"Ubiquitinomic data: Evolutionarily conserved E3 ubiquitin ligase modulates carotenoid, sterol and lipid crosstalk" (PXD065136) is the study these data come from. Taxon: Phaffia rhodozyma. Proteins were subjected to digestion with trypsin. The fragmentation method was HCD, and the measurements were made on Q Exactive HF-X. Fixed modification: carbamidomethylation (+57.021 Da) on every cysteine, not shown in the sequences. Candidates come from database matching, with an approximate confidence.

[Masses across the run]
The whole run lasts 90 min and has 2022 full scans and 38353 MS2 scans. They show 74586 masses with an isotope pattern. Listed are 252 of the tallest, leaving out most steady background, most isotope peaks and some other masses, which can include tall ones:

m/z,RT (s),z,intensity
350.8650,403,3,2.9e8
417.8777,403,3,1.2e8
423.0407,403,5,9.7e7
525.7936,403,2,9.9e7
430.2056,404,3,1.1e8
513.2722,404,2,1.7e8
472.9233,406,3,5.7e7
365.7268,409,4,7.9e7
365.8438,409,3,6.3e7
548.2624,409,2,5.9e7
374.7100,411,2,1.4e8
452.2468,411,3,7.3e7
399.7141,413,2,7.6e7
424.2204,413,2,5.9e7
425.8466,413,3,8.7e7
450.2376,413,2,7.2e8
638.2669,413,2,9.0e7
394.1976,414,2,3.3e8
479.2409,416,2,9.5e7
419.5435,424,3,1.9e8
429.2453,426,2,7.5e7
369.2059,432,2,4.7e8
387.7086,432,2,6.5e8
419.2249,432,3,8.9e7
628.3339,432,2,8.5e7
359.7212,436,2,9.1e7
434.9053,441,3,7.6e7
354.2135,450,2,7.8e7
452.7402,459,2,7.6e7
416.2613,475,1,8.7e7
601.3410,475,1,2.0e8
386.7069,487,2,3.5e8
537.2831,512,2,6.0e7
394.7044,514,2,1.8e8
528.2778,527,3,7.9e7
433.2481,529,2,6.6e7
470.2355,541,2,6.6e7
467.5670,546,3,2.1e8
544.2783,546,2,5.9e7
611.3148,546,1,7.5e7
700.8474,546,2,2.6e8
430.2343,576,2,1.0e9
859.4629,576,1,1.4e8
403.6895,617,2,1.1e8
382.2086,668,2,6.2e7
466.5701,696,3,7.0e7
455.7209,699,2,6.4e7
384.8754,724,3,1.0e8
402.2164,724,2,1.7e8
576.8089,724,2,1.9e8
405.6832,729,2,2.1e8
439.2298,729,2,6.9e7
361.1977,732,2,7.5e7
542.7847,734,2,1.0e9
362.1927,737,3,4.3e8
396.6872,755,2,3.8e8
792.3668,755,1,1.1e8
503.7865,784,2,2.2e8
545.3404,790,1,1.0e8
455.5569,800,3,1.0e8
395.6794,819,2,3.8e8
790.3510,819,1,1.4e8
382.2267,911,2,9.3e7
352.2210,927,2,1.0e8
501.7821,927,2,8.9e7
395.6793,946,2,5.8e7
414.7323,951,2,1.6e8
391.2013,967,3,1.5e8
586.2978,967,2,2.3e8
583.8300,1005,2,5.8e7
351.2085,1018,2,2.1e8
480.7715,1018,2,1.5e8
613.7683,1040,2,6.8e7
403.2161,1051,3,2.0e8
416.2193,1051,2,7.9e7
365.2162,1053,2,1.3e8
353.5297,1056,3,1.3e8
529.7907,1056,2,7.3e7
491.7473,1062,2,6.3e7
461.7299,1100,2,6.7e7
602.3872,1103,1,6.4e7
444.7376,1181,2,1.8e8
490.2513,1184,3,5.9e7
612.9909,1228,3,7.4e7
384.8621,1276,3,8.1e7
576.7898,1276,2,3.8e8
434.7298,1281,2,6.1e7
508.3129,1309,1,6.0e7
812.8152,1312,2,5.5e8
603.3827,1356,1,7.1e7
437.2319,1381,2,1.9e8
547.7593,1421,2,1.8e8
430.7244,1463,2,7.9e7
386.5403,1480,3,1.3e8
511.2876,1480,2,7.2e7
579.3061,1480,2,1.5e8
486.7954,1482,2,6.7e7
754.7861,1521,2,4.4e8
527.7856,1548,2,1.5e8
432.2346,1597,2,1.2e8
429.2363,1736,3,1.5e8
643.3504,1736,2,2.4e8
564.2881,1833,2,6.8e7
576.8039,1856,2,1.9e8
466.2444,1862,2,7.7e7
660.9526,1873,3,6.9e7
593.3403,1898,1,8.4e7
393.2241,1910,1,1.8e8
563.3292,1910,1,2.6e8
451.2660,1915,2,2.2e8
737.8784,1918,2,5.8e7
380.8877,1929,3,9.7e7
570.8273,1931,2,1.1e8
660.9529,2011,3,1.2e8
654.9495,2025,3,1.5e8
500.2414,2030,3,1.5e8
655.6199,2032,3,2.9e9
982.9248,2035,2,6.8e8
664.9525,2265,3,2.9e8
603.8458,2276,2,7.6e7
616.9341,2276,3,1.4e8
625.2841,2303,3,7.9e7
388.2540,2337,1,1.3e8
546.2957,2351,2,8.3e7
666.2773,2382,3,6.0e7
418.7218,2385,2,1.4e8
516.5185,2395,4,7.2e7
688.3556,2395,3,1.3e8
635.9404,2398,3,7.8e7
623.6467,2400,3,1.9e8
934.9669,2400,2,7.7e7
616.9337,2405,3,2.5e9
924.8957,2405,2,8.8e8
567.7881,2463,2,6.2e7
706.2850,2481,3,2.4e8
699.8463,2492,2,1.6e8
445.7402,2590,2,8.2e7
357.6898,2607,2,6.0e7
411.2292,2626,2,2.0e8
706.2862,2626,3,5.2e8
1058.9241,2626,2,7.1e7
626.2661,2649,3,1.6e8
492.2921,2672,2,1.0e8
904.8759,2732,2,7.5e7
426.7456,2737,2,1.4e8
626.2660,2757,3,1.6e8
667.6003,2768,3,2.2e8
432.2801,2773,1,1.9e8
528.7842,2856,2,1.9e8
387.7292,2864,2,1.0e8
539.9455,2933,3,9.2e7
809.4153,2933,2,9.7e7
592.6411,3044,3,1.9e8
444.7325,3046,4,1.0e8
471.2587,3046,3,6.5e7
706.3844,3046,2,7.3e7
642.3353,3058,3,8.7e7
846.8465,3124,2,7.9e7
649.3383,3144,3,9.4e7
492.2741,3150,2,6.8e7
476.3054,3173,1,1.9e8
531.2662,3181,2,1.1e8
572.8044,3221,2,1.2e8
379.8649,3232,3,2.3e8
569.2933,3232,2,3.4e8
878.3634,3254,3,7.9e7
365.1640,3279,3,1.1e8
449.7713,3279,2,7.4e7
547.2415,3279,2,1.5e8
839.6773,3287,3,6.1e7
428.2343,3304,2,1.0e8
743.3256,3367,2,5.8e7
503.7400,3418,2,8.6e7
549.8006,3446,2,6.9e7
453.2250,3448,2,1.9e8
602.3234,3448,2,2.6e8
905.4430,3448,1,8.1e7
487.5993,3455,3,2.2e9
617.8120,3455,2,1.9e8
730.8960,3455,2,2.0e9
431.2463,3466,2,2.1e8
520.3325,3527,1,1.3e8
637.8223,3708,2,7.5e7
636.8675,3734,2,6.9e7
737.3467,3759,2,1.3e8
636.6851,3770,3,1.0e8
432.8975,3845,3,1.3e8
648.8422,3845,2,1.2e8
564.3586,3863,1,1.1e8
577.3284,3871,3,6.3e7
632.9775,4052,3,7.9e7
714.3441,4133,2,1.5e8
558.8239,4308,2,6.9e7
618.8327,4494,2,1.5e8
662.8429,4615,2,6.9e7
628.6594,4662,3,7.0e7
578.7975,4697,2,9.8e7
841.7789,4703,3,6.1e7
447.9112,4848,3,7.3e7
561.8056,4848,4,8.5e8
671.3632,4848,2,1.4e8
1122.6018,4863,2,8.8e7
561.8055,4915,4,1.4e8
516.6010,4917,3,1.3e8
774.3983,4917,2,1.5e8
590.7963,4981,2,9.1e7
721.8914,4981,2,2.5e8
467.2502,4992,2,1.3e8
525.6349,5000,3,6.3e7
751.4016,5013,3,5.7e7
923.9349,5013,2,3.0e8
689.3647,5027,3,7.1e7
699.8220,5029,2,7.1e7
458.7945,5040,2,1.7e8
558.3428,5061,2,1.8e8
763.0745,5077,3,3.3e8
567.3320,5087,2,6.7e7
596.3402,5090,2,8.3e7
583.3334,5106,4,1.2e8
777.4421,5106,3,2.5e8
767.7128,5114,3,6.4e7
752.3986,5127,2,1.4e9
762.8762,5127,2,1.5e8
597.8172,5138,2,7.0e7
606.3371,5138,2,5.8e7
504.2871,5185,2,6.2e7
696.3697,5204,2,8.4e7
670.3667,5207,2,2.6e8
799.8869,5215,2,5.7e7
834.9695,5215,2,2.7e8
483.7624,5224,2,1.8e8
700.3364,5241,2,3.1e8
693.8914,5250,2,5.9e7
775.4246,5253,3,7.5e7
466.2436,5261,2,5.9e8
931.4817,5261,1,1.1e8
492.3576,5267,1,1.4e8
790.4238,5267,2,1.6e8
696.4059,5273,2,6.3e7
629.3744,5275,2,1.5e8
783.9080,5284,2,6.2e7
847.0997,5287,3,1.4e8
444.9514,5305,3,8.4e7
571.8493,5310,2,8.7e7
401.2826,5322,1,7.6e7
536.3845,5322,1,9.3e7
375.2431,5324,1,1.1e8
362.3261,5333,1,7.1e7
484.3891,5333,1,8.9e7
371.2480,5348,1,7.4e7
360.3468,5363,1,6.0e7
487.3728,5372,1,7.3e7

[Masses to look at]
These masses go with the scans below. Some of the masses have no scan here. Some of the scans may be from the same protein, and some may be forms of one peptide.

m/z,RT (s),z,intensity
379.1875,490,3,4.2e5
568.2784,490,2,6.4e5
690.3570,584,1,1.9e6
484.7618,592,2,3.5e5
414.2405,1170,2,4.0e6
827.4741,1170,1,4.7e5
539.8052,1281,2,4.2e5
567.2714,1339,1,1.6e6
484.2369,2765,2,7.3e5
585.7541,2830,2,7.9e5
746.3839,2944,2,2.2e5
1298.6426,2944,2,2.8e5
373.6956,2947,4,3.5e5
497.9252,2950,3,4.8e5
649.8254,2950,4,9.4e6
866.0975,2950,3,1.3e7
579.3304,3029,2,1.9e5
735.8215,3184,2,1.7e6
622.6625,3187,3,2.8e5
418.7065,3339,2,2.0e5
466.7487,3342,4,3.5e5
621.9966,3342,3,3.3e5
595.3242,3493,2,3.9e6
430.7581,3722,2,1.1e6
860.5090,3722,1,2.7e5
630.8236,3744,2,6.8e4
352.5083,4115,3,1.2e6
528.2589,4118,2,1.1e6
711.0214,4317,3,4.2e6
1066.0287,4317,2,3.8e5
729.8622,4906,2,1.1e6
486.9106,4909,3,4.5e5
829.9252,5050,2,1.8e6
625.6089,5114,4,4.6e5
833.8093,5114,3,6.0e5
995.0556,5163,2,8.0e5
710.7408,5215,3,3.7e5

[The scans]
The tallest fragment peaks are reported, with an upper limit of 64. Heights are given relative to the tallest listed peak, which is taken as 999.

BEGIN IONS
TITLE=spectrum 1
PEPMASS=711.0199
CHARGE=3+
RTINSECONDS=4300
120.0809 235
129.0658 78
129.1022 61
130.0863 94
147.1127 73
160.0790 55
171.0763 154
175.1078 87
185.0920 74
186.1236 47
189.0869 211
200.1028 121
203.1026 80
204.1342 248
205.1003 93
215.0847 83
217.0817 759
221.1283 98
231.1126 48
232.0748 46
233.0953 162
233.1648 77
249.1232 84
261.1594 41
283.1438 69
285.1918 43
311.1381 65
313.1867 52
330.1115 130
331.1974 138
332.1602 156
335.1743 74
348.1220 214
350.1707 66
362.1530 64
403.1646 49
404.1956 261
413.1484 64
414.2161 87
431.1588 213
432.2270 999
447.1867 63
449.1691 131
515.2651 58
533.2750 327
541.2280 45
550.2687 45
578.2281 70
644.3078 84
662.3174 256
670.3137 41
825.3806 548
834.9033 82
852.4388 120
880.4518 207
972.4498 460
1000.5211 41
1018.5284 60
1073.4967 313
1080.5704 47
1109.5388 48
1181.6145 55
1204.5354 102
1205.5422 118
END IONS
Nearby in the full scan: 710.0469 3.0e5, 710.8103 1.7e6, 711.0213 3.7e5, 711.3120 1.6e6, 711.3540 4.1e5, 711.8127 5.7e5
Peaks accounted for: {"147.1127": "y(1) +K", "331.1974": "y(3) +PS", "670.3137": "y(6) +SHD", "880.4518": "y(8) +PL", "1080.5704": "y(10) +SL", "1181.6145": "y(11) +T", "834.9033": "y(16) 2+", "203.1026": "b(2) +TT", "350.1707": "b(3) +F", "129.1022": "y(1)-H2O", "130.0863": "y(1)-NH3", "313.1867": "y(3)-H2O", "185.0920": "b(2)-H2O", "332.1602": "b(3)-H2O", "175.1078": "a(2)", "120.0809": "imm(F)"}
Proposed sequence: TTFIACAGQTSLPLSHDPSK
Estimated confidence: 90%
From: Mannose-6-phosphate isomerase (A0A0F7SFH5, Phaffia rhodozyma)
Another precursor seems to contribute: TDMTFYETPMGK/2 at m/z 710.81, with y(2) 204.1342, b(2) 217.0817, y(3) 335.1743, b(3) 348.1220, y(4) 432.2270, b(4) 449.1691, y(5) 533.2750, y(6) 662.3174, y(7) 825.3806, y(8) 972.4498, y(9) 1073.4967, y(10) 1204.5354

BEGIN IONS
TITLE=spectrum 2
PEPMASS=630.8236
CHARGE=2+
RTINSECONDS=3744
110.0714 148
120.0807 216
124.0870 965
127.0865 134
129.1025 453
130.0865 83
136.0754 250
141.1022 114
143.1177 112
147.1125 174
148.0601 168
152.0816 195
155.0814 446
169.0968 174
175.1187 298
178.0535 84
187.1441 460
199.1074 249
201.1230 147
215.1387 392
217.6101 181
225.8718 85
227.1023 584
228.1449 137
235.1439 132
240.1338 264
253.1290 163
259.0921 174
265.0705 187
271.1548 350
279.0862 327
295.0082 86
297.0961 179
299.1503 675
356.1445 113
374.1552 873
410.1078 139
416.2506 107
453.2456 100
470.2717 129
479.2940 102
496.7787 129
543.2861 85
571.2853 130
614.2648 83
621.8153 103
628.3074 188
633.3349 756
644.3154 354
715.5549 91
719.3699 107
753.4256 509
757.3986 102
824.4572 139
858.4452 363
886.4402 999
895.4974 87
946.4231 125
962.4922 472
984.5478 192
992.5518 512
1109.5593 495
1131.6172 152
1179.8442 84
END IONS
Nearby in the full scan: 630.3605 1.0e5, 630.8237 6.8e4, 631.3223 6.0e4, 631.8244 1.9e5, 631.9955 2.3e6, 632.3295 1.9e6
Peaks accounted for: none made
Proposed sequence: not identified

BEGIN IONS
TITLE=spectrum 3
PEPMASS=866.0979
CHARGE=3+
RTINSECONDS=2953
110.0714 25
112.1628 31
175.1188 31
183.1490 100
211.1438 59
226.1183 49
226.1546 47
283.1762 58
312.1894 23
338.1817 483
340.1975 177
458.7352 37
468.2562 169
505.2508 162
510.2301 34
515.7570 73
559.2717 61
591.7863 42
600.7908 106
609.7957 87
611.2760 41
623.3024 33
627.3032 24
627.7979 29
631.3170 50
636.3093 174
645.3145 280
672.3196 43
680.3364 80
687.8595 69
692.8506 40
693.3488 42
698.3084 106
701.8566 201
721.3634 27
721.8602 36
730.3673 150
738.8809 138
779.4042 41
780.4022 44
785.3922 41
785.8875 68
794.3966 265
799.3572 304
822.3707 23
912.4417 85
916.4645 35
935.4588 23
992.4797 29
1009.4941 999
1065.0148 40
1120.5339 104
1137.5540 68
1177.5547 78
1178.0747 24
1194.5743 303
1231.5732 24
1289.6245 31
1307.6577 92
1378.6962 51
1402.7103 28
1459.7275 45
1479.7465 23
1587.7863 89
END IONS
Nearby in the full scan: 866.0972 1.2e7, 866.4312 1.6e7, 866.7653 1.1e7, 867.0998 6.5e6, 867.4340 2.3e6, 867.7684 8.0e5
Peaks accounted for: {"175.1188": "y(1) +R", "338.1817": "y(2) +Y", "510.2301": "y(4) +GD", "611.2760": "y(5) +T", "698.3084": "y(6) +S", "799.3572": "y(7) +T", "912.4417": "y(8) +I", "1009.4941": "y(9) +P", "505.2508": "y(9) 2+", "1137.5540": "y(10) +Q", "1194.5743": "y(11) +G", "1307.6577": "y(12) +L", "1378.6962": "y(13) +A", "1479.7465": "y(14) +T", "1065.0148": "y(20) 2+", "340.1975": "b(2) +K(+114.04)P", "468.2562": "b(3) +Q", "680.3364": "b(5) +PD", "779.4042": "b(6) +V", "916.4645": "b(7) +H", "458.7352": "b(7) 2+", "515.7570": "b(8) 2+ +N", "559.2717": "b(9) 2+ +S", "609.7957": "b(10) 2+ +T", "1289.6245": "b(11) +A", "645.3145": "b(11) 2+", "1402.7103": "b(12) +L", "701.8566": "b(12) 2+", "1459.7275": "b(13) +G", "730.3673": "b(13) 2+", "1587.7863": "b(14) +Q", "794.3966": "b(14) 2+", "1120.5339": "y(10)-NH3", "226.1183": "b(3)-NH3 2+", "600.7908": "b(10)-H2O 2+", "636.3093": "b(11)-H2O 2+", "692.8506": "b(12)-H2O 2+", "693.3488": "b(12)-NH3 2+", "721.3634": "b(13)-H2O 2+", "721.8602": "b(13)-NH3 2+", "785.3922": "b(14)-H2O 2+", "785.8875": "b(14)-NH3 2+", "183.1490": "int PI-CO", "211.1438": "int PI", "312.1894": "int PIT", "110.0714": "imm(H)"}
Proposed sequence: K(+114.04)PQPDVHNSTALGQPITSTGDYR
Estimated confidence: 95%
From: Cytoplasm protein (A0A0F7SJK3, Phaffia rhodozyma)

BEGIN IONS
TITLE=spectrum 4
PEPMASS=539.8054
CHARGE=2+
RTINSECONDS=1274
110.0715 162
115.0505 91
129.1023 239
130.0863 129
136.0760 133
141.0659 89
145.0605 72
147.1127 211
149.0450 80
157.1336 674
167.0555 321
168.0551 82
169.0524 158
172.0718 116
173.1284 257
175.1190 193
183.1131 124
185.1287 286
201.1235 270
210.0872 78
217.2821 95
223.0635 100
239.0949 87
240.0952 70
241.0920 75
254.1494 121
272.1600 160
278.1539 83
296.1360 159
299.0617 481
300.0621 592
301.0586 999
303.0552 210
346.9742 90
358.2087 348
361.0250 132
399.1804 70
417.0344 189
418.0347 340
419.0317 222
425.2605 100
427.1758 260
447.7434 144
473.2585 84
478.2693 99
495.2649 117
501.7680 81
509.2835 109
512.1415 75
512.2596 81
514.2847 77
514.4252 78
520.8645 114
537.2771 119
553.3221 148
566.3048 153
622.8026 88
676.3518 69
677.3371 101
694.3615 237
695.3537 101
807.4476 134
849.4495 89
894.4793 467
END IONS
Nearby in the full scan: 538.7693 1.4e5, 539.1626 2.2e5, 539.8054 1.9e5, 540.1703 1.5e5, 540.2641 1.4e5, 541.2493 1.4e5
Peaks accounted for: {"147.1127": "y(1) +K", "358.2087": "y(3) +PN", "495.2649": "y(4) +H", "566.3048": "y(5) +A", "694.3615": "y(6) +Q", "807.4476": "y(7) +I", "894.4793": "y(8) +S", "447.7434": "y(8) 2+", "185.1287": "b(2) +AL", "272.1600": "b(3) +S", "129.1023": "y(1)-H2O", "130.0863": "y(1)-NH3", "677.3371": "y(6)-NH3", "254.1494": "b(3)-H2O", "157.1336": "a(2)", "110.0715": "imm(H)"}
Proposed sequence: ALSIQAHPNK
Estimated confidence: 99%
From: Mannose-6-phosphate isomerase (A0A0F7SFH5, Phaffia rhodozyma)

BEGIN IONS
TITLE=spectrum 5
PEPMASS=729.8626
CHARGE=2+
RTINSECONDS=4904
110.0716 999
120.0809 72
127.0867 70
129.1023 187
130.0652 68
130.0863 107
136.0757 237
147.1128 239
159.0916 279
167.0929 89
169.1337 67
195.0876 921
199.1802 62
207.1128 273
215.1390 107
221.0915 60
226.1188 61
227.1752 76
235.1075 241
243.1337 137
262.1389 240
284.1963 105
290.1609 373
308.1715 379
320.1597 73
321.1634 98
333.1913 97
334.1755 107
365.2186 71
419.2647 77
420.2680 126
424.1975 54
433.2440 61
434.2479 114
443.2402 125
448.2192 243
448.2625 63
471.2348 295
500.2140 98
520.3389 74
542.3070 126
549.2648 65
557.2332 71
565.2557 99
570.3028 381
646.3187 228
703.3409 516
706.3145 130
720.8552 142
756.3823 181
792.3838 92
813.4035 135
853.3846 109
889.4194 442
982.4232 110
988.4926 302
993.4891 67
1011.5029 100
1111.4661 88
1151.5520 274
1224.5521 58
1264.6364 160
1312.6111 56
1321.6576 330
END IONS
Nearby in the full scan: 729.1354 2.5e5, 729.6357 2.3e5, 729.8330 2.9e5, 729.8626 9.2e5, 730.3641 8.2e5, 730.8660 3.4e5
Peaks accounted for: {"147.1128": "y(1) +K", "262.1389": "y(2) +D", "448.2192": "y(3) +W", "549.2648": "y(4) +T", "646.3187": "y(5) +P", "703.3409": "y(6) +G", "889.4194": "y(7) +W", "988.4926": "y(8) +V", "1151.5520": "y(9) +Y", "1264.6364": "y(10) +L", "1321.6576": "y(11) +G", "195.0876": "b(2) +HG", "308.1715": "b(3) +L", "471.2348": "b(4) +Y", "570.3028": "b(5) +V", "756.3823": "b(6) +W", "813.4035": "b(7) +G", "1011.5029": "b(9) +PT", "1312.6111": "b(11) +WD", "129.1023": "y(1)-H2O", "130.0863": "y(1)-NH3", "290.1609": "b(3)-H2O", "993.4891": "b(9)-H2O", "167.0929": "a(2)", "443.2402": "a(4)", "542.3070": "a(5)", "720.8552": "parent-H2O 2+", "334.1755": "int GLY", "433.2440": "int GLYV", "500.2140": "int PTWD", "110.0716": "imm(H)", "136.0757": "imm(Y)", "159.0916": "imm(W)"}
Proposed sequence: HGLYVWGPTWDK
Estimated confidence: 99%
From: Methylthioribulose-1-phosphate dehydratase (MDE1, A0A0F7SL87, Phaffia rhodozyma)
Another precursor seems to contribute: AYLEEFGSNDWK/2 at m/z 729.83, with b(2) 235.1075, y(2) 333.1913, y(6) 706.3145, y(7) 853.3846, y(8) 982.4232, y(9) 1111.4661, y(10) 1224.5521

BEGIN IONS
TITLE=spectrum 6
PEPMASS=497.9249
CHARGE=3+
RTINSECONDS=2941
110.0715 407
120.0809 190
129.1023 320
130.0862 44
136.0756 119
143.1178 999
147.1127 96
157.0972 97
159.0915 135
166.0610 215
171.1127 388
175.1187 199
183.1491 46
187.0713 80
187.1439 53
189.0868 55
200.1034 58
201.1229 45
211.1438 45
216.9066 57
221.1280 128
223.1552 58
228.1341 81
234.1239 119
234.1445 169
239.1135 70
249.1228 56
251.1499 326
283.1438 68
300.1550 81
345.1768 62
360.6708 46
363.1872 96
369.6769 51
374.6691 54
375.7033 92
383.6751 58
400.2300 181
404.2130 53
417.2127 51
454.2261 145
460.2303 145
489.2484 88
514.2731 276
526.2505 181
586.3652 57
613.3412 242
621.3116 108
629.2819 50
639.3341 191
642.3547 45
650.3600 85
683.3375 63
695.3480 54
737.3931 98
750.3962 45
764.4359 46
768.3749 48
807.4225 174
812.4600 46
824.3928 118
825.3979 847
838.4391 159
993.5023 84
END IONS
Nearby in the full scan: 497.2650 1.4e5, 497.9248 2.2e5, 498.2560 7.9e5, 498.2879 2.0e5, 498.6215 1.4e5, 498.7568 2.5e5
Peaks accounted for: {"175.1187": "y(1) +R", "400.2300": "y(3) +PQ", "514.2731": "y(4) +N", "613.3412": "y(5) +V", "750.3962": "y(6) +H", "375.7033": "y(6) 2+", "807.4225": "y(7) +G", "404.2130": "y(7) 2+", "993.5023": "y(8) +W", "621.3116": "y(10) 2+ +TF", "460.2303": "y(11) 3+ +H", "251.1499": "b(2) +IH", "223.1552": "a(2)", "110.0715": "imm(H)", "120.0809": "imm(F)", "159.0915": "imm(W)"}
Proposed sequence: IHTFWGHVNPQR
Estimated confidence: 99%
From: Uncharacterized protein (A0A0F7SMS5, Phaffia rhodozyma)

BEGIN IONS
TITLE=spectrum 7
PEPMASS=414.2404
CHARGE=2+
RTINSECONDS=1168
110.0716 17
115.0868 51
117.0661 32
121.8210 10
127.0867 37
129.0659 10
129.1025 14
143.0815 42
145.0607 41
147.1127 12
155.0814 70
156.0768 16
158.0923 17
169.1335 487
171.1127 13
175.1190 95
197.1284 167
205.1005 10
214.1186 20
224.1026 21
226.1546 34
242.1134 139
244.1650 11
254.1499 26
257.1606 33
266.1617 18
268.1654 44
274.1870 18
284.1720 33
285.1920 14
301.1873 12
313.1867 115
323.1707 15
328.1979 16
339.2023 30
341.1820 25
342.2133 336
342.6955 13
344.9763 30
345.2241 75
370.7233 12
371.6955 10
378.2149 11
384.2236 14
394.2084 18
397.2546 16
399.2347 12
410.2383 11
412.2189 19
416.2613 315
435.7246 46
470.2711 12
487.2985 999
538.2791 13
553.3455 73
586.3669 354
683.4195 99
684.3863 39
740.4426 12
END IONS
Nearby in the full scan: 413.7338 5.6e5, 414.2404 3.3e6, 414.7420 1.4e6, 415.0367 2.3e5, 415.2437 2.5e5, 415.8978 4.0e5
Peaks accounted for: {"175.1190": "y(1) +R", "274.1870": "y(2) +V", "345.2241": "y(3) +A", "416.2613": "y(4) +A", "487.2985": "y(5) +A", "586.3669": "y(6) +V", "683.4195": "y(7) +P", "342.2133": "y(7) 2+", "740.4426": "y(8) +G", "370.7233": "y(8) 2+", "145.0607": "b(2) +SG", "242.1134": "b(3) +P", "341.1820": "b(4) +V", "412.2189": "b(5) +A", "158.0923": "y(1)-NH3", "257.1606": "y(2)-NH3", "328.1979": "y(3)-NH3", "399.2347": "y(4)-NH3", "470.2711": "y(5)-NH3", "224.1026": "b(3)-H2O", "323.1707": "b(4)-H2O", "394.2084": "b(5)-H2O", "117.0661": "a(2)", "214.1186": "a(3)", "313.1867": "a(4)", "384.2236": "a(5)", "115.0868": "int AA-CO", "127.0867": "int GP-CO", "143.0815": "int AA", "155.0814": "int GP", "169.1335": "int PV-CO", "171.1127": "int VA", "197.1284": "int PV", "254.1499": "int GPV", "268.1654": "int PVA", "339.2023": "int PVAA", "410.2383": "int PVAAA"}
Proposed sequence: SGPVAAAVR
Estimated confidence: 99%
From: Cytoplasm protein (A0A0F7SJK3, Phaffia rhodozyma)

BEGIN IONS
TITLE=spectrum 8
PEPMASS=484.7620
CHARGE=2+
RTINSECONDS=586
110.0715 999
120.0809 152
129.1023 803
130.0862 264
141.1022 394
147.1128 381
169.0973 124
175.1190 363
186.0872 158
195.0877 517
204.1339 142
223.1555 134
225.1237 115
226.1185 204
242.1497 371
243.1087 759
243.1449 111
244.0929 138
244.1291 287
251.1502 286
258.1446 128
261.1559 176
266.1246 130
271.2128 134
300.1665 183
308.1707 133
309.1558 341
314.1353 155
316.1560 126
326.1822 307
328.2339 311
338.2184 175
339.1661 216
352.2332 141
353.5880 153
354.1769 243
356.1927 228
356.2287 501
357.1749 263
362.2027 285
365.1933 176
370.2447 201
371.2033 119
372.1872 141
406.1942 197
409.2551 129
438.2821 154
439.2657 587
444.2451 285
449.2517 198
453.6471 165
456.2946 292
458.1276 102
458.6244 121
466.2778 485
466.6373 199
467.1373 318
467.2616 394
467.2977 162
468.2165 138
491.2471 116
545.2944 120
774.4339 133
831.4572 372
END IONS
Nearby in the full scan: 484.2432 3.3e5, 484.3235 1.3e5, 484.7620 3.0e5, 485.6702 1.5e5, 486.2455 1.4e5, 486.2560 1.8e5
Peaks accounted for: {"147.1128": "y(1) +K", "204.1339": "y(2) +G", "261.1559": "y(3) +G", "362.2027": "y(4) +T", "491.2471": "y(5) +E", "774.4339": "y(8) +AVI", "831.4572": "y(9) +G", "195.0877": "b(2) +HG", "266.1246": "b(3) +A", "365.1933": "b(4) +V", "129.1023": "y(1)-H2O", "130.0862": "y(1)-NH3", "243.1449": "y(3)-H2O", "244.1291": "y(3)-NH3", "110.0715": "imm(H)"}
Proposed sequence: HGAVIETGGK
Estimated confidence: 99%
From: Uncharacterized protein (A0A0F7SM82, Phaffia rhodozyma)

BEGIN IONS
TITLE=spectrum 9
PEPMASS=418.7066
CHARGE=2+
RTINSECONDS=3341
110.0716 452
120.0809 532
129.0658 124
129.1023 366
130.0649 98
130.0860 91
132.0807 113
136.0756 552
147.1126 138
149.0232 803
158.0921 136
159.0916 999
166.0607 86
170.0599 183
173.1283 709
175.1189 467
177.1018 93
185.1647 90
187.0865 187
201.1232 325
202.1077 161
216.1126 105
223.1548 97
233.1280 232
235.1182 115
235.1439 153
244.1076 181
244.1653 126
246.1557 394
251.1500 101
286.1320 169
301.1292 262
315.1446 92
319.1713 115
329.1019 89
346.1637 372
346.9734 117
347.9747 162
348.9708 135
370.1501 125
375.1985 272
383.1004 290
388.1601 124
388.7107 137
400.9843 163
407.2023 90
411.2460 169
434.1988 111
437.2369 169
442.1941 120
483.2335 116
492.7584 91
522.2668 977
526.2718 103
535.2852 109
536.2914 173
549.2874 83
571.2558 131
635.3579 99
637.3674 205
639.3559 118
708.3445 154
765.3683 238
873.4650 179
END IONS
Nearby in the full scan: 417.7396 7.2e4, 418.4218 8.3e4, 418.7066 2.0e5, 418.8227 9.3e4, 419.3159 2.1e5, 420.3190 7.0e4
Peaks accounted for: {"175.1189": "y(1) +R", "246.1557": "y(2) +A", "375.1985": "y(3) +E", "522.2668": "y(4) +F", "708.3445": "y(5) +W", "765.3683": "y(6) +G", "129.0658": "b(2) +AG", "315.1446": "b(3) +W", "158.0921": "y(1)-NH3", "346.1637": "y(5)-NH3 2+", "120.0809": "imm(F)", "159.0916": "imm(W)"}
Proposed sequence: AGWFEAR
Estimated confidence: 99%
From: Dolichyl-diphosphooligosaccharide--protein glycosyltransferase subunit 1 (A0A0F7SS82, Phaffia rhodozyma)

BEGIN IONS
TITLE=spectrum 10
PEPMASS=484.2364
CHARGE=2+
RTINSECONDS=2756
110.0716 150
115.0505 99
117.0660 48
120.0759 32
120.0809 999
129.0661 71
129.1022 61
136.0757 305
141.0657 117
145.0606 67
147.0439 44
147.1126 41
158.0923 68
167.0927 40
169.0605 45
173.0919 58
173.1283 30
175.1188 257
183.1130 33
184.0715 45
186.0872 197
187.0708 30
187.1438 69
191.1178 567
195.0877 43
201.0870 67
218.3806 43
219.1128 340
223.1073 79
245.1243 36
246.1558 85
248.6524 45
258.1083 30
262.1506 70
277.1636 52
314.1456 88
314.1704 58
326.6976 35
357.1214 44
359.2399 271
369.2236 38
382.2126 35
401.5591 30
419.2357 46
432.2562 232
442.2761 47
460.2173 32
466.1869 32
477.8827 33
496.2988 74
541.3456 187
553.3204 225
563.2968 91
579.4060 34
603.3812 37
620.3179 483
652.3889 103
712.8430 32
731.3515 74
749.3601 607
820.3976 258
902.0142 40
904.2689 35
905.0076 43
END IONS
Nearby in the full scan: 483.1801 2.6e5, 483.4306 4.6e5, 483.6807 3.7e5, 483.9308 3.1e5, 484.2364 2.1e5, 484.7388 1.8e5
Peaks accounted for: {"175.1188": "y(1) +R", "262.1506": "y(2) +S", "432.2562": "y(4) +GL", "563.2968": "y(5) +M", "620.3179": "y(6) +G", "749.3601": "y(7) +E", "820.3976": "y(8) +A", "219.1128": "b(2) +FA", "158.0923": "y(1)-NH3", "245.1243": "y(2)-NH3", "731.3515": "y(7)-H2O", "191.1178": "a(2)", "169.0605": "int EG-H2O", "173.0919": "int AE-CO", "187.0708": "int EG", "201.0870": "int AE", "258.1083": "int AEG", "120.0809": "imm(F)"}
Proposed sequence: FAEGMGLSR
Estimated confidence: 99%
From: Cytoplasm protein (A0A0F7SJK3, Phaffia rhodozyma)

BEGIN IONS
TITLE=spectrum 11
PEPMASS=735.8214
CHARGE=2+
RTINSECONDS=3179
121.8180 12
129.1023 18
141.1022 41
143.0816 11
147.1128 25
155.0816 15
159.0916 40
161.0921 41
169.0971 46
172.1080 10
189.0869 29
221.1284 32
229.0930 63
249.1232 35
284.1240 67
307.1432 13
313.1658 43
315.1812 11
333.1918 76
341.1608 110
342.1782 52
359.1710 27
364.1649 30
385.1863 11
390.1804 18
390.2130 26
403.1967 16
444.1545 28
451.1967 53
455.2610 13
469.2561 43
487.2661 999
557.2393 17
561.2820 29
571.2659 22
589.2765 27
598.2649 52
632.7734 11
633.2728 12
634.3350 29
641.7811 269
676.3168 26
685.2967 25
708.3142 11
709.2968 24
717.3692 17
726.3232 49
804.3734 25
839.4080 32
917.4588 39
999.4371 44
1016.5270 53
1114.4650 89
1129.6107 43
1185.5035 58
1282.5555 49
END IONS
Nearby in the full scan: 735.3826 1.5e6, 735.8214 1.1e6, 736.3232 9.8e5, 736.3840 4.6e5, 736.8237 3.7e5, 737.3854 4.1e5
Peaks accounted for: {"147.1128": "y(1) +K", "307.1432": "y(2) +C", "364.1649": "y(3) +G", "451.1967": "y(4) +S", "598.2649": "y(5) +F", "726.3232": "y(6) +Q", "839.4080": "y(7) +I", "999.4371": "y(8) +C", "1114.4650": "y(9) +D", "1185.5035": "y(10) +A", "1282.5555": "y(11) +P", "641.7811": "y(11) 2+", "685.2967": "y(12) 2+ +S", "189.0869": "b(2) +TS", "129.1023": "y(1)-H2O", "708.3142": "y(6)-H2O", "709.2968": "y(6)-NH3", "632.7734": "y(11)-H2O 2+", "633.2728": "y(11)-NH3 2+", "161.0921": "a(2)", "284.1240": "int PAD", "444.1545": "int PADC", "557.2393": "int PADCI"}
Proposed sequence: TSPADCIQFSGCK
Estimated confidence: 99%
From: Peptidase c14 (A0A0F7SED0, Phaffia rhodozyma)

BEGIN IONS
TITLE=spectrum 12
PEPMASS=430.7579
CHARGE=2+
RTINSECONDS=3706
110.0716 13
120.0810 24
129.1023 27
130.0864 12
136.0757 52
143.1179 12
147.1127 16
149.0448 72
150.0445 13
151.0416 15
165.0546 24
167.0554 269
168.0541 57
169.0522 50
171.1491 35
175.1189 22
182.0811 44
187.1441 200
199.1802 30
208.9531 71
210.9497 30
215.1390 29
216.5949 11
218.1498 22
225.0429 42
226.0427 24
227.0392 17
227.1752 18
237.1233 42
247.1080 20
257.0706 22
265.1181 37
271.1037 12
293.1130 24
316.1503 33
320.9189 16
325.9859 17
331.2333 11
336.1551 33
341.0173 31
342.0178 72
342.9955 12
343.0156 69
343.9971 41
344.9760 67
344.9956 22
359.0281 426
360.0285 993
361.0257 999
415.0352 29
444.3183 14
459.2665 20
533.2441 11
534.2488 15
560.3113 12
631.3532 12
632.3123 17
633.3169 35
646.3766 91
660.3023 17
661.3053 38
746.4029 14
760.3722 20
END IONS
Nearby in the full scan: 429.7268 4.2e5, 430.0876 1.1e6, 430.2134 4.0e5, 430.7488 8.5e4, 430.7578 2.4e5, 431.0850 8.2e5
Peaks accounted for: {"147.1127": "y(1) +K", "218.1498": "y(2) +A", "331.2333": "y(3) +L", "444.3183": "y(4) +L", "646.3766": "y(6) +SD", "215.1390": "b(2) +TL", "129.1023": "y(1)-H2O", "130.0864": "y(1)-NH3", "187.1441": "a(2)"}
Proposed sequence: TLSDLLAK
Estimated confidence: 90%
From: Uncharacterized protein (A0A0F7SHP9, Phaffia rhodozyma)

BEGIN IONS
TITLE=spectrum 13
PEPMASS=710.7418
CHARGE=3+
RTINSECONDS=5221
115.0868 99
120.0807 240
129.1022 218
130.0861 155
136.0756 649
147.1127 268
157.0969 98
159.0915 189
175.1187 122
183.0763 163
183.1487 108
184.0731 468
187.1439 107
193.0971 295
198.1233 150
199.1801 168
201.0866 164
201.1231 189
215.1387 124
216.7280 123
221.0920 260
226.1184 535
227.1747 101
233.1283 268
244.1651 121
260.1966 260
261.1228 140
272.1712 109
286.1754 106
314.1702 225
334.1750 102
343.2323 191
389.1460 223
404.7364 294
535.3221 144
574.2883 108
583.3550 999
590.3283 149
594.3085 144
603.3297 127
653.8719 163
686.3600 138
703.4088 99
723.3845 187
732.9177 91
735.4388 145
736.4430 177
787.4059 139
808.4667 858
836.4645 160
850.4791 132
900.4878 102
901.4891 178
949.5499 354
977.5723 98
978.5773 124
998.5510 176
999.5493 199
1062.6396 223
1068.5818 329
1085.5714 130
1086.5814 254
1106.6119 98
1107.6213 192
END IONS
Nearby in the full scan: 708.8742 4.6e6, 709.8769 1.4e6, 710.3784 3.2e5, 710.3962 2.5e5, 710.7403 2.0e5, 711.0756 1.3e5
Peaks accounted for: {"175.1187": "y(1) +R", "272.1712": "y(2) +P", "583.3550": "y(5) +PTI", "808.4667": "y(7) +PQ", "404.7364": "y(7) 2+", "1068.5818": "y(9) +PY", "227.1747": "b(2) +IL", "590.3283": "b(5) +PEH", "703.4088": "b(6) +I", "850.4791": "b(7) +F", "949.5499": "b(8) +V", "1062.6396": "b(9) +L", "199.1801": "a(2)", "723.3845": "int PEHIFV", "120.0807": "imm(F)", "136.0756": "imm(Y)"}
Proposed sequence: ILPEHIFVLPYPQPTIPR
Estimated confidence: 99%
From: Methylthioribulose-1-phosphate dehydratase (MDE1, A0A0F7SL87, Phaffia rhodozyma)

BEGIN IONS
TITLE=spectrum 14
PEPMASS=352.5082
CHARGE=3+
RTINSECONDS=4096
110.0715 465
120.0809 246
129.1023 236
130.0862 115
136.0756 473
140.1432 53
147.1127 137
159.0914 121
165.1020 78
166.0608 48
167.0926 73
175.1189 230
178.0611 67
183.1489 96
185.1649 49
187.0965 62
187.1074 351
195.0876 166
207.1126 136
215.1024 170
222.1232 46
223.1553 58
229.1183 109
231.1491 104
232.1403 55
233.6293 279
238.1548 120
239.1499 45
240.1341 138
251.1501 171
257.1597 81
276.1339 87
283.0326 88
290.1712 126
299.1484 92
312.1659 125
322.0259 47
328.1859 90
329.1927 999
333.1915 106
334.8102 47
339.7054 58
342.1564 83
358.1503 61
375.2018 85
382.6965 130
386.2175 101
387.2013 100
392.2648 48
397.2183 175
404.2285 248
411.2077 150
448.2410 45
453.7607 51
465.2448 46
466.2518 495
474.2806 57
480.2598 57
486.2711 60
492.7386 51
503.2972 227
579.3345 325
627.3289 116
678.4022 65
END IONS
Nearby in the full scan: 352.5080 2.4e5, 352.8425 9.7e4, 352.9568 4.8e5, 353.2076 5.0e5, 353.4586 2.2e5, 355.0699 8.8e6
Peaks accounted for: {"147.1127": "y(1) +K", "333.1915": "y(2) +W", "480.2598": "y(3) +F", "627.3289": "y(4) +F", "382.6965": "y(5) 2+ +H", "411.2077": "y(6) 2+ +G", "492.7386": "y(7) 2+ +Y", "129.1023": "y(1)-H2O", "130.0862": "y(1)-NH3", "207.1126": "a(2)", "342.1564": "int GHF", "358.1503": "int YGH", "110.0715": "imm(H)", "120.0809": "imm(F)", "136.0756": "imm(Y)", "159.0914": "imm(W)"}
Proposed sequence: AYGHFFWK
Estimated confidence: 99%
From: Uncharacterized protein (A0A0F7SHP9, Phaffia rhodozyma)

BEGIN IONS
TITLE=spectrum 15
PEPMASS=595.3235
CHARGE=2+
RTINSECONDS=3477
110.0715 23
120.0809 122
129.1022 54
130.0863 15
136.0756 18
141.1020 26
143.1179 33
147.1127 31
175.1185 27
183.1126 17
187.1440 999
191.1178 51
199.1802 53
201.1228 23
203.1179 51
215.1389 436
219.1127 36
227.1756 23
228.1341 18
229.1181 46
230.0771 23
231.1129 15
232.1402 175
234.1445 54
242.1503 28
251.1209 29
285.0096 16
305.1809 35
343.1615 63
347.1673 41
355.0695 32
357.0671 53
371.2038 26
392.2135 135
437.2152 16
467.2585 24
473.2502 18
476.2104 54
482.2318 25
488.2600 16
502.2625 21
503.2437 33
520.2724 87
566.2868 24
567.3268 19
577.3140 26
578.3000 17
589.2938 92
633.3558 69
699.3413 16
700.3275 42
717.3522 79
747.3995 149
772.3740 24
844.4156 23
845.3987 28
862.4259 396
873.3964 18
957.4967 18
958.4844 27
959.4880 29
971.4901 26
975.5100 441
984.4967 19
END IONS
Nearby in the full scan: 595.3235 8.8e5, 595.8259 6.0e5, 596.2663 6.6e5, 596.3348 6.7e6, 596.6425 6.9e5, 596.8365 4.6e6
Peaks accounted for: {"147.1127": "y(1) +K", "234.1445": "y(2) +S", "305.1809": "y(3) +A", "392.2135": "y(4) +S", "520.2724": "y(5) +Q", "633.3558": "y(6) +L", "747.3995": "y(7) +N", "862.4259": "y(8) +D", "975.5100": "y(9) +I", "488.2600": "y(9) 2+", "215.1389": "b(2) +TL", "129.1022": "y(1)-H2O", "130.0863": "y(1)-NH3", "502.2625": "y(5)-H2O", "503.2437": "y(5)-NH3", "844.4156": "y(8)-H2O", "845.3987": "y(8)-NH3", "957.4967": "y(9)-H2O", "958.4844": "y(9)-NH3", "187.1440": "a(2)", "199.1802": "int LI-CO", "201.1228": "int ID-CO", "227.1756": "int LI", "228.1341": "int NL", "229.1181": "int ID", "230.0771": "int DN", "242.1503": "int LQ", "343.1615": "int IDN", "959.4880": "y(9)-NH3 iso1"}
Proposed sequence: TLIDNLQSASK
Estimated confidence: 99%
From: Uncharacterized protein (A0A0F7STT4, Phaffia rhodozyma)

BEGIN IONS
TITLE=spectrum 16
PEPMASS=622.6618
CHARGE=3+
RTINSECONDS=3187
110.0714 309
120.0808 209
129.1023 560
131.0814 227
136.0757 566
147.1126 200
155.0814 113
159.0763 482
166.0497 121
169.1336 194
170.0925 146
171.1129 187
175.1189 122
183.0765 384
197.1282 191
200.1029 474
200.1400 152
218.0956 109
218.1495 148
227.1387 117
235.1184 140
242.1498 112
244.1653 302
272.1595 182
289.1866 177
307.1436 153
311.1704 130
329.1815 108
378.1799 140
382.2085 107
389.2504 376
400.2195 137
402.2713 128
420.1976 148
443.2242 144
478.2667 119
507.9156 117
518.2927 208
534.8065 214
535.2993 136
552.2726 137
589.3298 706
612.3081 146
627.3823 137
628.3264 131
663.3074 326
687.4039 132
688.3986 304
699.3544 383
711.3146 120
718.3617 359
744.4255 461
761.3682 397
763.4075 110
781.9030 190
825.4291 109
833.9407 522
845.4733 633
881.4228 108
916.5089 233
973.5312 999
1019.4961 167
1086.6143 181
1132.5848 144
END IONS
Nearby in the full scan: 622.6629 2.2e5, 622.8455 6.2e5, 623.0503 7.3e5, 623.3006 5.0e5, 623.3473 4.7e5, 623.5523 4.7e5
Peaks accounted for: {"147.1126": "y(1) +K", "389.2504": "y(2) +K(+114.04)", "518.2927": "y(3) +E", "589.3298": "y(4) +A", "688.3986": "y(5) +V", "1019.4961": "y(8) +DSE", "1132.5848": "y(9) +L", "699.3544": "y(11) 2+ +HQ", "833.9407": "y(14) 2+ +GLV", "200.1029": "b(2) +AQ", "129.1023": "y(1)-H2O", "400.2195": "y(6)-H2O 2+", "825.4291": "y(14)-NH3 2+", "183.0765": "b(2)-NH3", "443.2242": "int AEK(+114.04)", "110.0714": "imm(H)"}
Proposed sequence: AQGLVHQLDSEVAEK(+114.04)K
Estimated confidence: 98%
From: Uncharacterized protein (A0A0F7STT4, Phaffia rhodozyma)
Another precursor seems to contribute: SALGATGGVEIAKA/2 at m/z 622.85, with b(2) 159.0763, y(2) 218.1495, b(3) 272.1595, y(3) 289.1866, b(4) 329.1815, y(4) 402.2713, y(7) 687.4039, y(8) 744.4255, y(9) 845.4733, y(10) 916.5089, y(11) 973.5312, y(12) 1086.6143

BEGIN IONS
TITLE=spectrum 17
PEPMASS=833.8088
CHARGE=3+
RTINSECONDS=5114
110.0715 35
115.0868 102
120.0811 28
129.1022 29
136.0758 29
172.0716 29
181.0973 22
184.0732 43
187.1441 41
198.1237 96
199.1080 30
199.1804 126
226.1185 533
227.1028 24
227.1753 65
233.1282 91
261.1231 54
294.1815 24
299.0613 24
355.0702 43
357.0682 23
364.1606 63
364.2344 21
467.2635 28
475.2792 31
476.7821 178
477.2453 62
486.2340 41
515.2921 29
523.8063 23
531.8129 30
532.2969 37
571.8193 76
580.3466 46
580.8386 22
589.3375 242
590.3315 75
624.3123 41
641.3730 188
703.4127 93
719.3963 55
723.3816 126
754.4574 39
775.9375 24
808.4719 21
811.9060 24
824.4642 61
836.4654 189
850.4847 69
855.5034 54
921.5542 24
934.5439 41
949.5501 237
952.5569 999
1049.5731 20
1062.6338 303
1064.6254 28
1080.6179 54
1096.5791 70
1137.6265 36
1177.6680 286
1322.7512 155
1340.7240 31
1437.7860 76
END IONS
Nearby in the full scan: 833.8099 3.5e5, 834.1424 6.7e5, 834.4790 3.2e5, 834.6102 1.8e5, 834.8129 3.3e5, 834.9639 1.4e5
Relative to scan 13, the neutral mass is about 369.20 Da heavier. The peaks in common include scan 13's b(2), b(5), b(6), b(7), b(8) and b(9). Moved by the same mass, divided by the ion's charge: scan 13's y(2) to 641.3730 (y(6) here), y(5) to 952.5569 (y(9) here), y(7) to 1177.6680 (y(11) here), y(7) 2+ to 589.3375 (y(11) 2+ here), y(9) to 1437.7860 (y(13) here).
Peaks accounted for: {"641.3730": "y(6)", "754.4574": "y(7) +I", "855.5034": "y(8) +T", "952.5569": "y(9) +P", "476.7821": "y(9) 2+", "1080.6179": "y(10) +Q", "1177.6680": "y(11) +P", "589.3375": "y(11) 2+", "1340.7240": "y(12) +Y", "1437.7860": "y(13) +P", "719.3963": "y(13) 2+", "775.9375": "y(14) 2+ +L", "227.1753": "b(2) +IL", "590.3315": "b(5) +PEH", "703.4127": "b(6) +I", "850.4847": "b(7) +F", "949.5501": "b(8) +V", "475.2792": "b(8) 2+", "1062.6338": "b(9) +L", "580.3466": "b(10) 2+ +P", "1322.7512": "b(11) +Y", "129.1022": "y(1)-H2O", "934.5439": "y(9)-H2O", "532.2969": "y(10)-NH3 2+", "199.1804": "a(2)", "921.5542": "a(8)", "181.0973": "int PT-H2O", "198.1237": "int PQ-CO", "199.1080": "int PT", "226.1185": "int PQ", "227.1028": "int PE", "233.1282": "int PY-CO", "261.1231": "int PY", "364.1606": "int PEH", "477.2453": "int LPEH", "486.2340": "int PYPQ", "624.3123": "int PEHIF", "723.3816": "int PEHIFV", "110.0715": "imm(H)", "120.0811": "imm(F)", "136.0758": "imm(Y)"}
Proposed sequence: ILPEHIFVLPYPQPTIPRPGSK
Estimated confidence: 99%
From: Methylthioribulose-1-phosphate dehydratase (MDE1, A0A0F7SL87, Phaffia rhodozyma)

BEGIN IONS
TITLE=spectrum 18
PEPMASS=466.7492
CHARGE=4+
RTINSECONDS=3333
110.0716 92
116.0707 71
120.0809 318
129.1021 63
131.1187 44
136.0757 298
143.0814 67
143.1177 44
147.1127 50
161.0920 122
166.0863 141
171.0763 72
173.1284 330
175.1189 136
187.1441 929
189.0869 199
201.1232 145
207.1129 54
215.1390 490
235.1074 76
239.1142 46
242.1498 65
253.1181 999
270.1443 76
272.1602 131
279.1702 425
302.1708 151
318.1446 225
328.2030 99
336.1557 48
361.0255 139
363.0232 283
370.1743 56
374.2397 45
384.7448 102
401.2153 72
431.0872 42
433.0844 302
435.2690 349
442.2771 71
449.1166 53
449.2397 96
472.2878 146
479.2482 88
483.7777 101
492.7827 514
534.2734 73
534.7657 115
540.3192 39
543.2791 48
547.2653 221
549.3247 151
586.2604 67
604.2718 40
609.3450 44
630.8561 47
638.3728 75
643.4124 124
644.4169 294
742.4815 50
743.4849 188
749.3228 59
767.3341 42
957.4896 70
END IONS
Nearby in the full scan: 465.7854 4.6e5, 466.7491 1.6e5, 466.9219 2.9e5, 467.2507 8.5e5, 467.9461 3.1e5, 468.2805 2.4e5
Peaks accounted for: {"175.1189": "y(1) +R", "442.2771": "y(4) +PAV", "328.2030": "y(6) 2+ +GR", "384.7448": "y(7) 2+ +L", "435.2690": "y(8) 2+ +T", "492.7827": "y(9) 2+ +D", "549.3247": "y(10) 2+ +L", "630.8561": "y(11) 2+ +Y", "604.2718": "b(5)", "767.3341": "b(6) +Y", "638.3728": "y(6)-NH3", "483.7777": "y(9)-H2O 2+", "540.3192": "y(10)-H2O 2+", "586.2604": "b(5)-H2O", "749.3228": "b(6)-H2O", "272.1602": "int TLG", "479.2482": "int TTYL", "110.0716": "imm(H)", "136.0757": "imm(Y)"}
Proposed sequence: YTHTTYLDTLGRPAVR
Estimated confidence: 99%
From: Dolichyl-diphosphooligosaccharide--protein glycosyltransferase subunit 1 (A0A0F7SS82, Phaffia rhodozyma)

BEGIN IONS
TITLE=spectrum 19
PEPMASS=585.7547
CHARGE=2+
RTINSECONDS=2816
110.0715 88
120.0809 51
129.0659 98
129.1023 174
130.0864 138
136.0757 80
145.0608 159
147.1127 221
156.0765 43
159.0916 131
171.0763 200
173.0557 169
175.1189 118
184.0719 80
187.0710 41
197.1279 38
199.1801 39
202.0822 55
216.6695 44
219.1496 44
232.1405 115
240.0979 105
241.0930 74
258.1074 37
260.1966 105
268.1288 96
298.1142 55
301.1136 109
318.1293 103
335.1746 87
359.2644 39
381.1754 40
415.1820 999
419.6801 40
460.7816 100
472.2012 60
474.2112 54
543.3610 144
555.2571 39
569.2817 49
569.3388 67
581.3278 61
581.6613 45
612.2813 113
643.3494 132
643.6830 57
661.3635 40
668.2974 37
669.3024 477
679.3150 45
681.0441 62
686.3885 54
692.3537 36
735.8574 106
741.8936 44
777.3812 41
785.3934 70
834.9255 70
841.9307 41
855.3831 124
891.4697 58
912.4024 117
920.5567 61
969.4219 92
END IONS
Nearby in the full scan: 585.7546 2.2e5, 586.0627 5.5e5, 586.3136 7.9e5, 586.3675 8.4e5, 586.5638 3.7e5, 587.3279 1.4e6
Peaks accounted for: none made
Proposed sequence: no confident match

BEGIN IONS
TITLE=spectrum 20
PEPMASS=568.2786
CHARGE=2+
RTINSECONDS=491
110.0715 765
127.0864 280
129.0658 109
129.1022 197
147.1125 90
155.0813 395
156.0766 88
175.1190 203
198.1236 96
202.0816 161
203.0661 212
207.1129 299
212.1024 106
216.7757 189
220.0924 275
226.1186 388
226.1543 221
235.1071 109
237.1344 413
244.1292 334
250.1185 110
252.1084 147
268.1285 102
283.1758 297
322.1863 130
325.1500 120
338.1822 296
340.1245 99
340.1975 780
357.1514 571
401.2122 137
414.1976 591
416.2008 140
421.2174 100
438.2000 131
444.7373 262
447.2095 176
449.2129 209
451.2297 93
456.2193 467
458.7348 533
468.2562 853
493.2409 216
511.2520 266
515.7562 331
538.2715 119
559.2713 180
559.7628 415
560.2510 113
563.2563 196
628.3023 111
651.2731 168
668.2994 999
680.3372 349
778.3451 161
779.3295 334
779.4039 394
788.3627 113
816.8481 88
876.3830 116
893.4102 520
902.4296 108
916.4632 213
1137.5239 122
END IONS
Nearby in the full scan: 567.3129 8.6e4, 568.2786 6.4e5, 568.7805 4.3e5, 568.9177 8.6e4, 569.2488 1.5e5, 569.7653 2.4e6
Compared with scan 3, this peptide measures about 1460.73 Da lighter. The peaks in common include that scan's b(2), b(3), b(5), b(6), b(7), b(7) 2+ and b(8) 2+.
Peaks accounted for: {"220.0924": "y(2) +NS", "357.1514": "y(3) +H", "456.2193": "y(4) +V", "668.2994": "y(6) +PD", "893.4102": "y(8) +PQ", "447.2095": "y(8) 2+", "340.1975": "b(2) +K(+114.04)P", "468.2562": "b(3) +Q", "680.3372": "b(5) +PD", "779.4039": "b(6) +V", "916.4632": "b(7) +H", "458.7348": "b(7) 2+", "515.7562": "b(8) 2+ +N", "202.0816": "y(2)-H2O", "203.0661": "y(2)-NH3", "340.1245": "y(3)-NH3", "651.2731": "y(6)-NH3", "778.3451": "y(7)-H2O", "779.3295": "y(7)-NH3", "876.3830": "y(8)-NH3", "438.2000": "y(8)-H2O 2+", "322.1863": "b(2)-H2O", "451.2297": "b(3)-NH3", "559.2713": "parent-H2O 2+", "559.7628": "parent-NH3 2+", "198.1236": "int PQ-CO", "226.1186": "int PQ", "237.1344": "int VH", "252.1084": "int HN", "449.2129": "int PDVH", "563.2563": "int PDVHN", "110.0715": "imm(H)"}
Proposed sequence: K(+114.04)PQPDVHNS
Estimated confidence: 99%
From: Cytoplasm protein (A0A0F7SJK3, Phaffia rhodozyma)

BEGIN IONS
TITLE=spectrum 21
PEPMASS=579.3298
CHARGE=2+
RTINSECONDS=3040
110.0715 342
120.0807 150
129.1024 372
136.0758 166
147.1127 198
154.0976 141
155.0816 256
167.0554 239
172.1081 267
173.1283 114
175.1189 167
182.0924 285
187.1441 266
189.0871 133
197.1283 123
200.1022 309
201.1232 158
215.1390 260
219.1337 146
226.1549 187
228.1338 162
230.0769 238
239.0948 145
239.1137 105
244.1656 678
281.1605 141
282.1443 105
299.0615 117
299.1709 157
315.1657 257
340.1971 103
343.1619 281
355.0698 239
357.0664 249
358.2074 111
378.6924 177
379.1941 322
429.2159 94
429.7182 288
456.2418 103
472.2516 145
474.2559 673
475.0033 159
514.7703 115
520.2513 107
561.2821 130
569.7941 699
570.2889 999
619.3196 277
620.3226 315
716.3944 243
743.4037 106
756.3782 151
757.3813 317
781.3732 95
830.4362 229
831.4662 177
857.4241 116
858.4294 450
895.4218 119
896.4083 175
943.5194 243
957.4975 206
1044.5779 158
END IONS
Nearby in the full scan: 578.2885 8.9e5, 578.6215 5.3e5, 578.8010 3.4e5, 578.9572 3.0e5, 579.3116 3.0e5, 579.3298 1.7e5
Peaks accounted for: {"147.1127": "y(1) +K", "743.4037": "y(7)", "830.4362": "y(8) +S", "943.5194": "y(9) +L", "215.1390": "b(2) +IT", "129.1024": "y(1)-H2O", "197.1283": "b(2)-H2O", "187.1441": "a(2)"}
Proposed sequence: ITLSNTGPNLK
Estimated confidence: 70%
Lower-ranked matches: LTLSGDVPTVR (15%)
From: Dolichyl-diphosphooligosaccharide--protein glycosyltransferase subunit 1 (A0A0F7SS82, Phaffia rhodozyma), if the peptide is right

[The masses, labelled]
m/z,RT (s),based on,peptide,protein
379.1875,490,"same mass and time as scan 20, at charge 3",K(+114.04)PQPDVHNS,Cytoplasm protein (A0A0F7SJK3)
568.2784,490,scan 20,K(+114.04)PQPDVHNS,Cytoplasm protein (A0A0F7SJK3)
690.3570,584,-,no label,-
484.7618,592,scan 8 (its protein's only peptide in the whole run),HGAVIETGGK,Uncharacterized protein (A0A0F7SM82) (rests on one peptide)
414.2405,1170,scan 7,SGPVAAAVR,Cytoplasm protein (A0A0F7SJK3)
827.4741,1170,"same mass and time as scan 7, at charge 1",SGPVAAAVR,Cytoplasm protein (A0A0F7SJK3)
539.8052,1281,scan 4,ALSIQAHPNK,Mannose-6-phosphate isomerase (A0A0F7SFH5)
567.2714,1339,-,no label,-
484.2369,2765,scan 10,FAEGMGLSR,Cytoplasm protein (A0A0F7SJK3)
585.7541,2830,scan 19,no label,-
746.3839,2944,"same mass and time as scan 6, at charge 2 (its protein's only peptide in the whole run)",IHTFWGHVNPQR,Uncharacterized protein (A0A0F7SMS5) (rests on one peptide)
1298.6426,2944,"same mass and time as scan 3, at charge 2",K(+114.04)PQPDVHNSTALGQPITSTGDYR,Cytoplasm protein (A0A0F7SJK3)
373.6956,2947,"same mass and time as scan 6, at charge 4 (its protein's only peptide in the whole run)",IHTFWGHVNPQR,Uncharacterized protein (A0A0F7SMS5) (rests on one peptide)
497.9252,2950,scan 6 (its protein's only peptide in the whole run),IHTFWGHVNPQR,Uncharacterized protein (A0A0F7SMS5) (rests on one peptide)
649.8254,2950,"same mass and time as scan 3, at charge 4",K(+114.04)PQPDVHNSTALGQPITSTGDYR,Cytoplasm protein (A0A0F7SJK3)
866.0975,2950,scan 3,K(+114.04)PQPDVHNSTALGQPITSTGDYR,Cytoplasm protein (A0A0F7SJK3)
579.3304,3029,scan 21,ITLSNTGPNLK (uncertain),"Dolichyl-diphosphooligosaccharide--protein glycosyltransferase subunit 1 (A0A0F7SS82), if the peptide is right"
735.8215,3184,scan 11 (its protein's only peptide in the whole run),TSPADCIQFSGCK,Peptidase c14 (A0A0F7SED0) (rests on one peptide)
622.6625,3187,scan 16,AQGLVHQLDSEVAEK(+114.04)K,Uncharacterized protein (A0A0F7STT4)
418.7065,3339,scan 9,AGWFEAR,Dolichyl-diphosphooligosaccharide--protein glycosyltransferase subunit 1 (A0A0F7SS82)
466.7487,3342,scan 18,YTHTTYLDTLGRPAVR,Dolichyl-diphosphooligosaccharide--protein glycosyltransferase subunit 1 (A0A0F7SS82)
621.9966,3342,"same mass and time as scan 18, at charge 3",YTHTTYLDTLGRPAVR,Dolichyl-diphosphooligosaccharide--protein glycosyltransferase subunit 1 (A0A0F7SS82)
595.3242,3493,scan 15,TLIDNLQSASK,Uncharacterized protein (A0A0F7STT4)
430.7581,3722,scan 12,TLSDLLAK,Uncharacterized protein (A0A0F7SHP9)
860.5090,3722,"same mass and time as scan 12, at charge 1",TLSDLLAK,Uncharacterized protein (A0A0F7SHP9)
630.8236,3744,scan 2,no label,-
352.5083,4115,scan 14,AYGHFFWK,Uncharacterized protein (A0A0F7SHP9)
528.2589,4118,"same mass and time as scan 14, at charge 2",AYGHFFWK,Uncharacterized protein (A0A0F7SHP9)
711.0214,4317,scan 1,TTFIACAGQTSLPLSHDPSK,Mannose-6-phosphate isomerase (A0A0F7SFH5)
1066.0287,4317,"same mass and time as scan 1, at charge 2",TTFIACAGQTSLPLSHDPSK,Mannose-6-phosphate isomerase (A0A0F7SFH5)
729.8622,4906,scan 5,HGLYVWGPTWDK,MDE1
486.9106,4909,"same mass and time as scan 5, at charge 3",HGLYVWGPTWDK,MDE1
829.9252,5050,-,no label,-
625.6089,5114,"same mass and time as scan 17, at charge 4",ILPEHIFVLPYPQPTIPRPGSK,MDE1
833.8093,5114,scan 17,ILPEHIFVLPYPQPTIPRPGSK,MDE1
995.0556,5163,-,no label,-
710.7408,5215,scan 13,ILPEHIFVLPYPQPTIPR,MDE1

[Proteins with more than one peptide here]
- Scans 1 and 4: 2 peptides of Mannose-6-phosphate isomerase (A0A0F7SFH5, Phaffia rhodozyma). These scans cover residues 104-113 and 175-194 of its 424 residues.
- Scans 3, 7, 10 and 20: 4 peptides of Cytoplasm protein (A0A0F7SJK3, Phaffia rhodozyma). These scans cover residues 416-424, 512-534 and 586-594 of its 594 residues.
- Scans 5, 13 and 17: 3 peptides of Methylthioribulose-1-phosphate dehydratase (MDE1, A0A0F7SL87, Phaffia rhodozyma). These scans cover residues 67-88 and 203-214 of its 825 residues.
- Scans 9 and 18: 2 peptides of Dolichyl-diphosphooligosaccharide--protein glycosyltransferase subunit 1 (A0A0F7SS82, Phaffia rhodozyma). These scans cover residues 76-82 and 428-443 of its 510 residues. Scan 21 may belong here too.
- Scans 12 and 14: 2 peptides of Uncharacterized protein (A0A0F7SHP9, Phaffia rhodozyma). These scans cover residues 8-15 and 132-139 of its 189 residues.
- Scans 15 and 16: 2 peptides of Uncharacterized protein (A0A0F7STT4, Phaffia rhodozyma). These scans cover residues 66-92 of its 105 residues.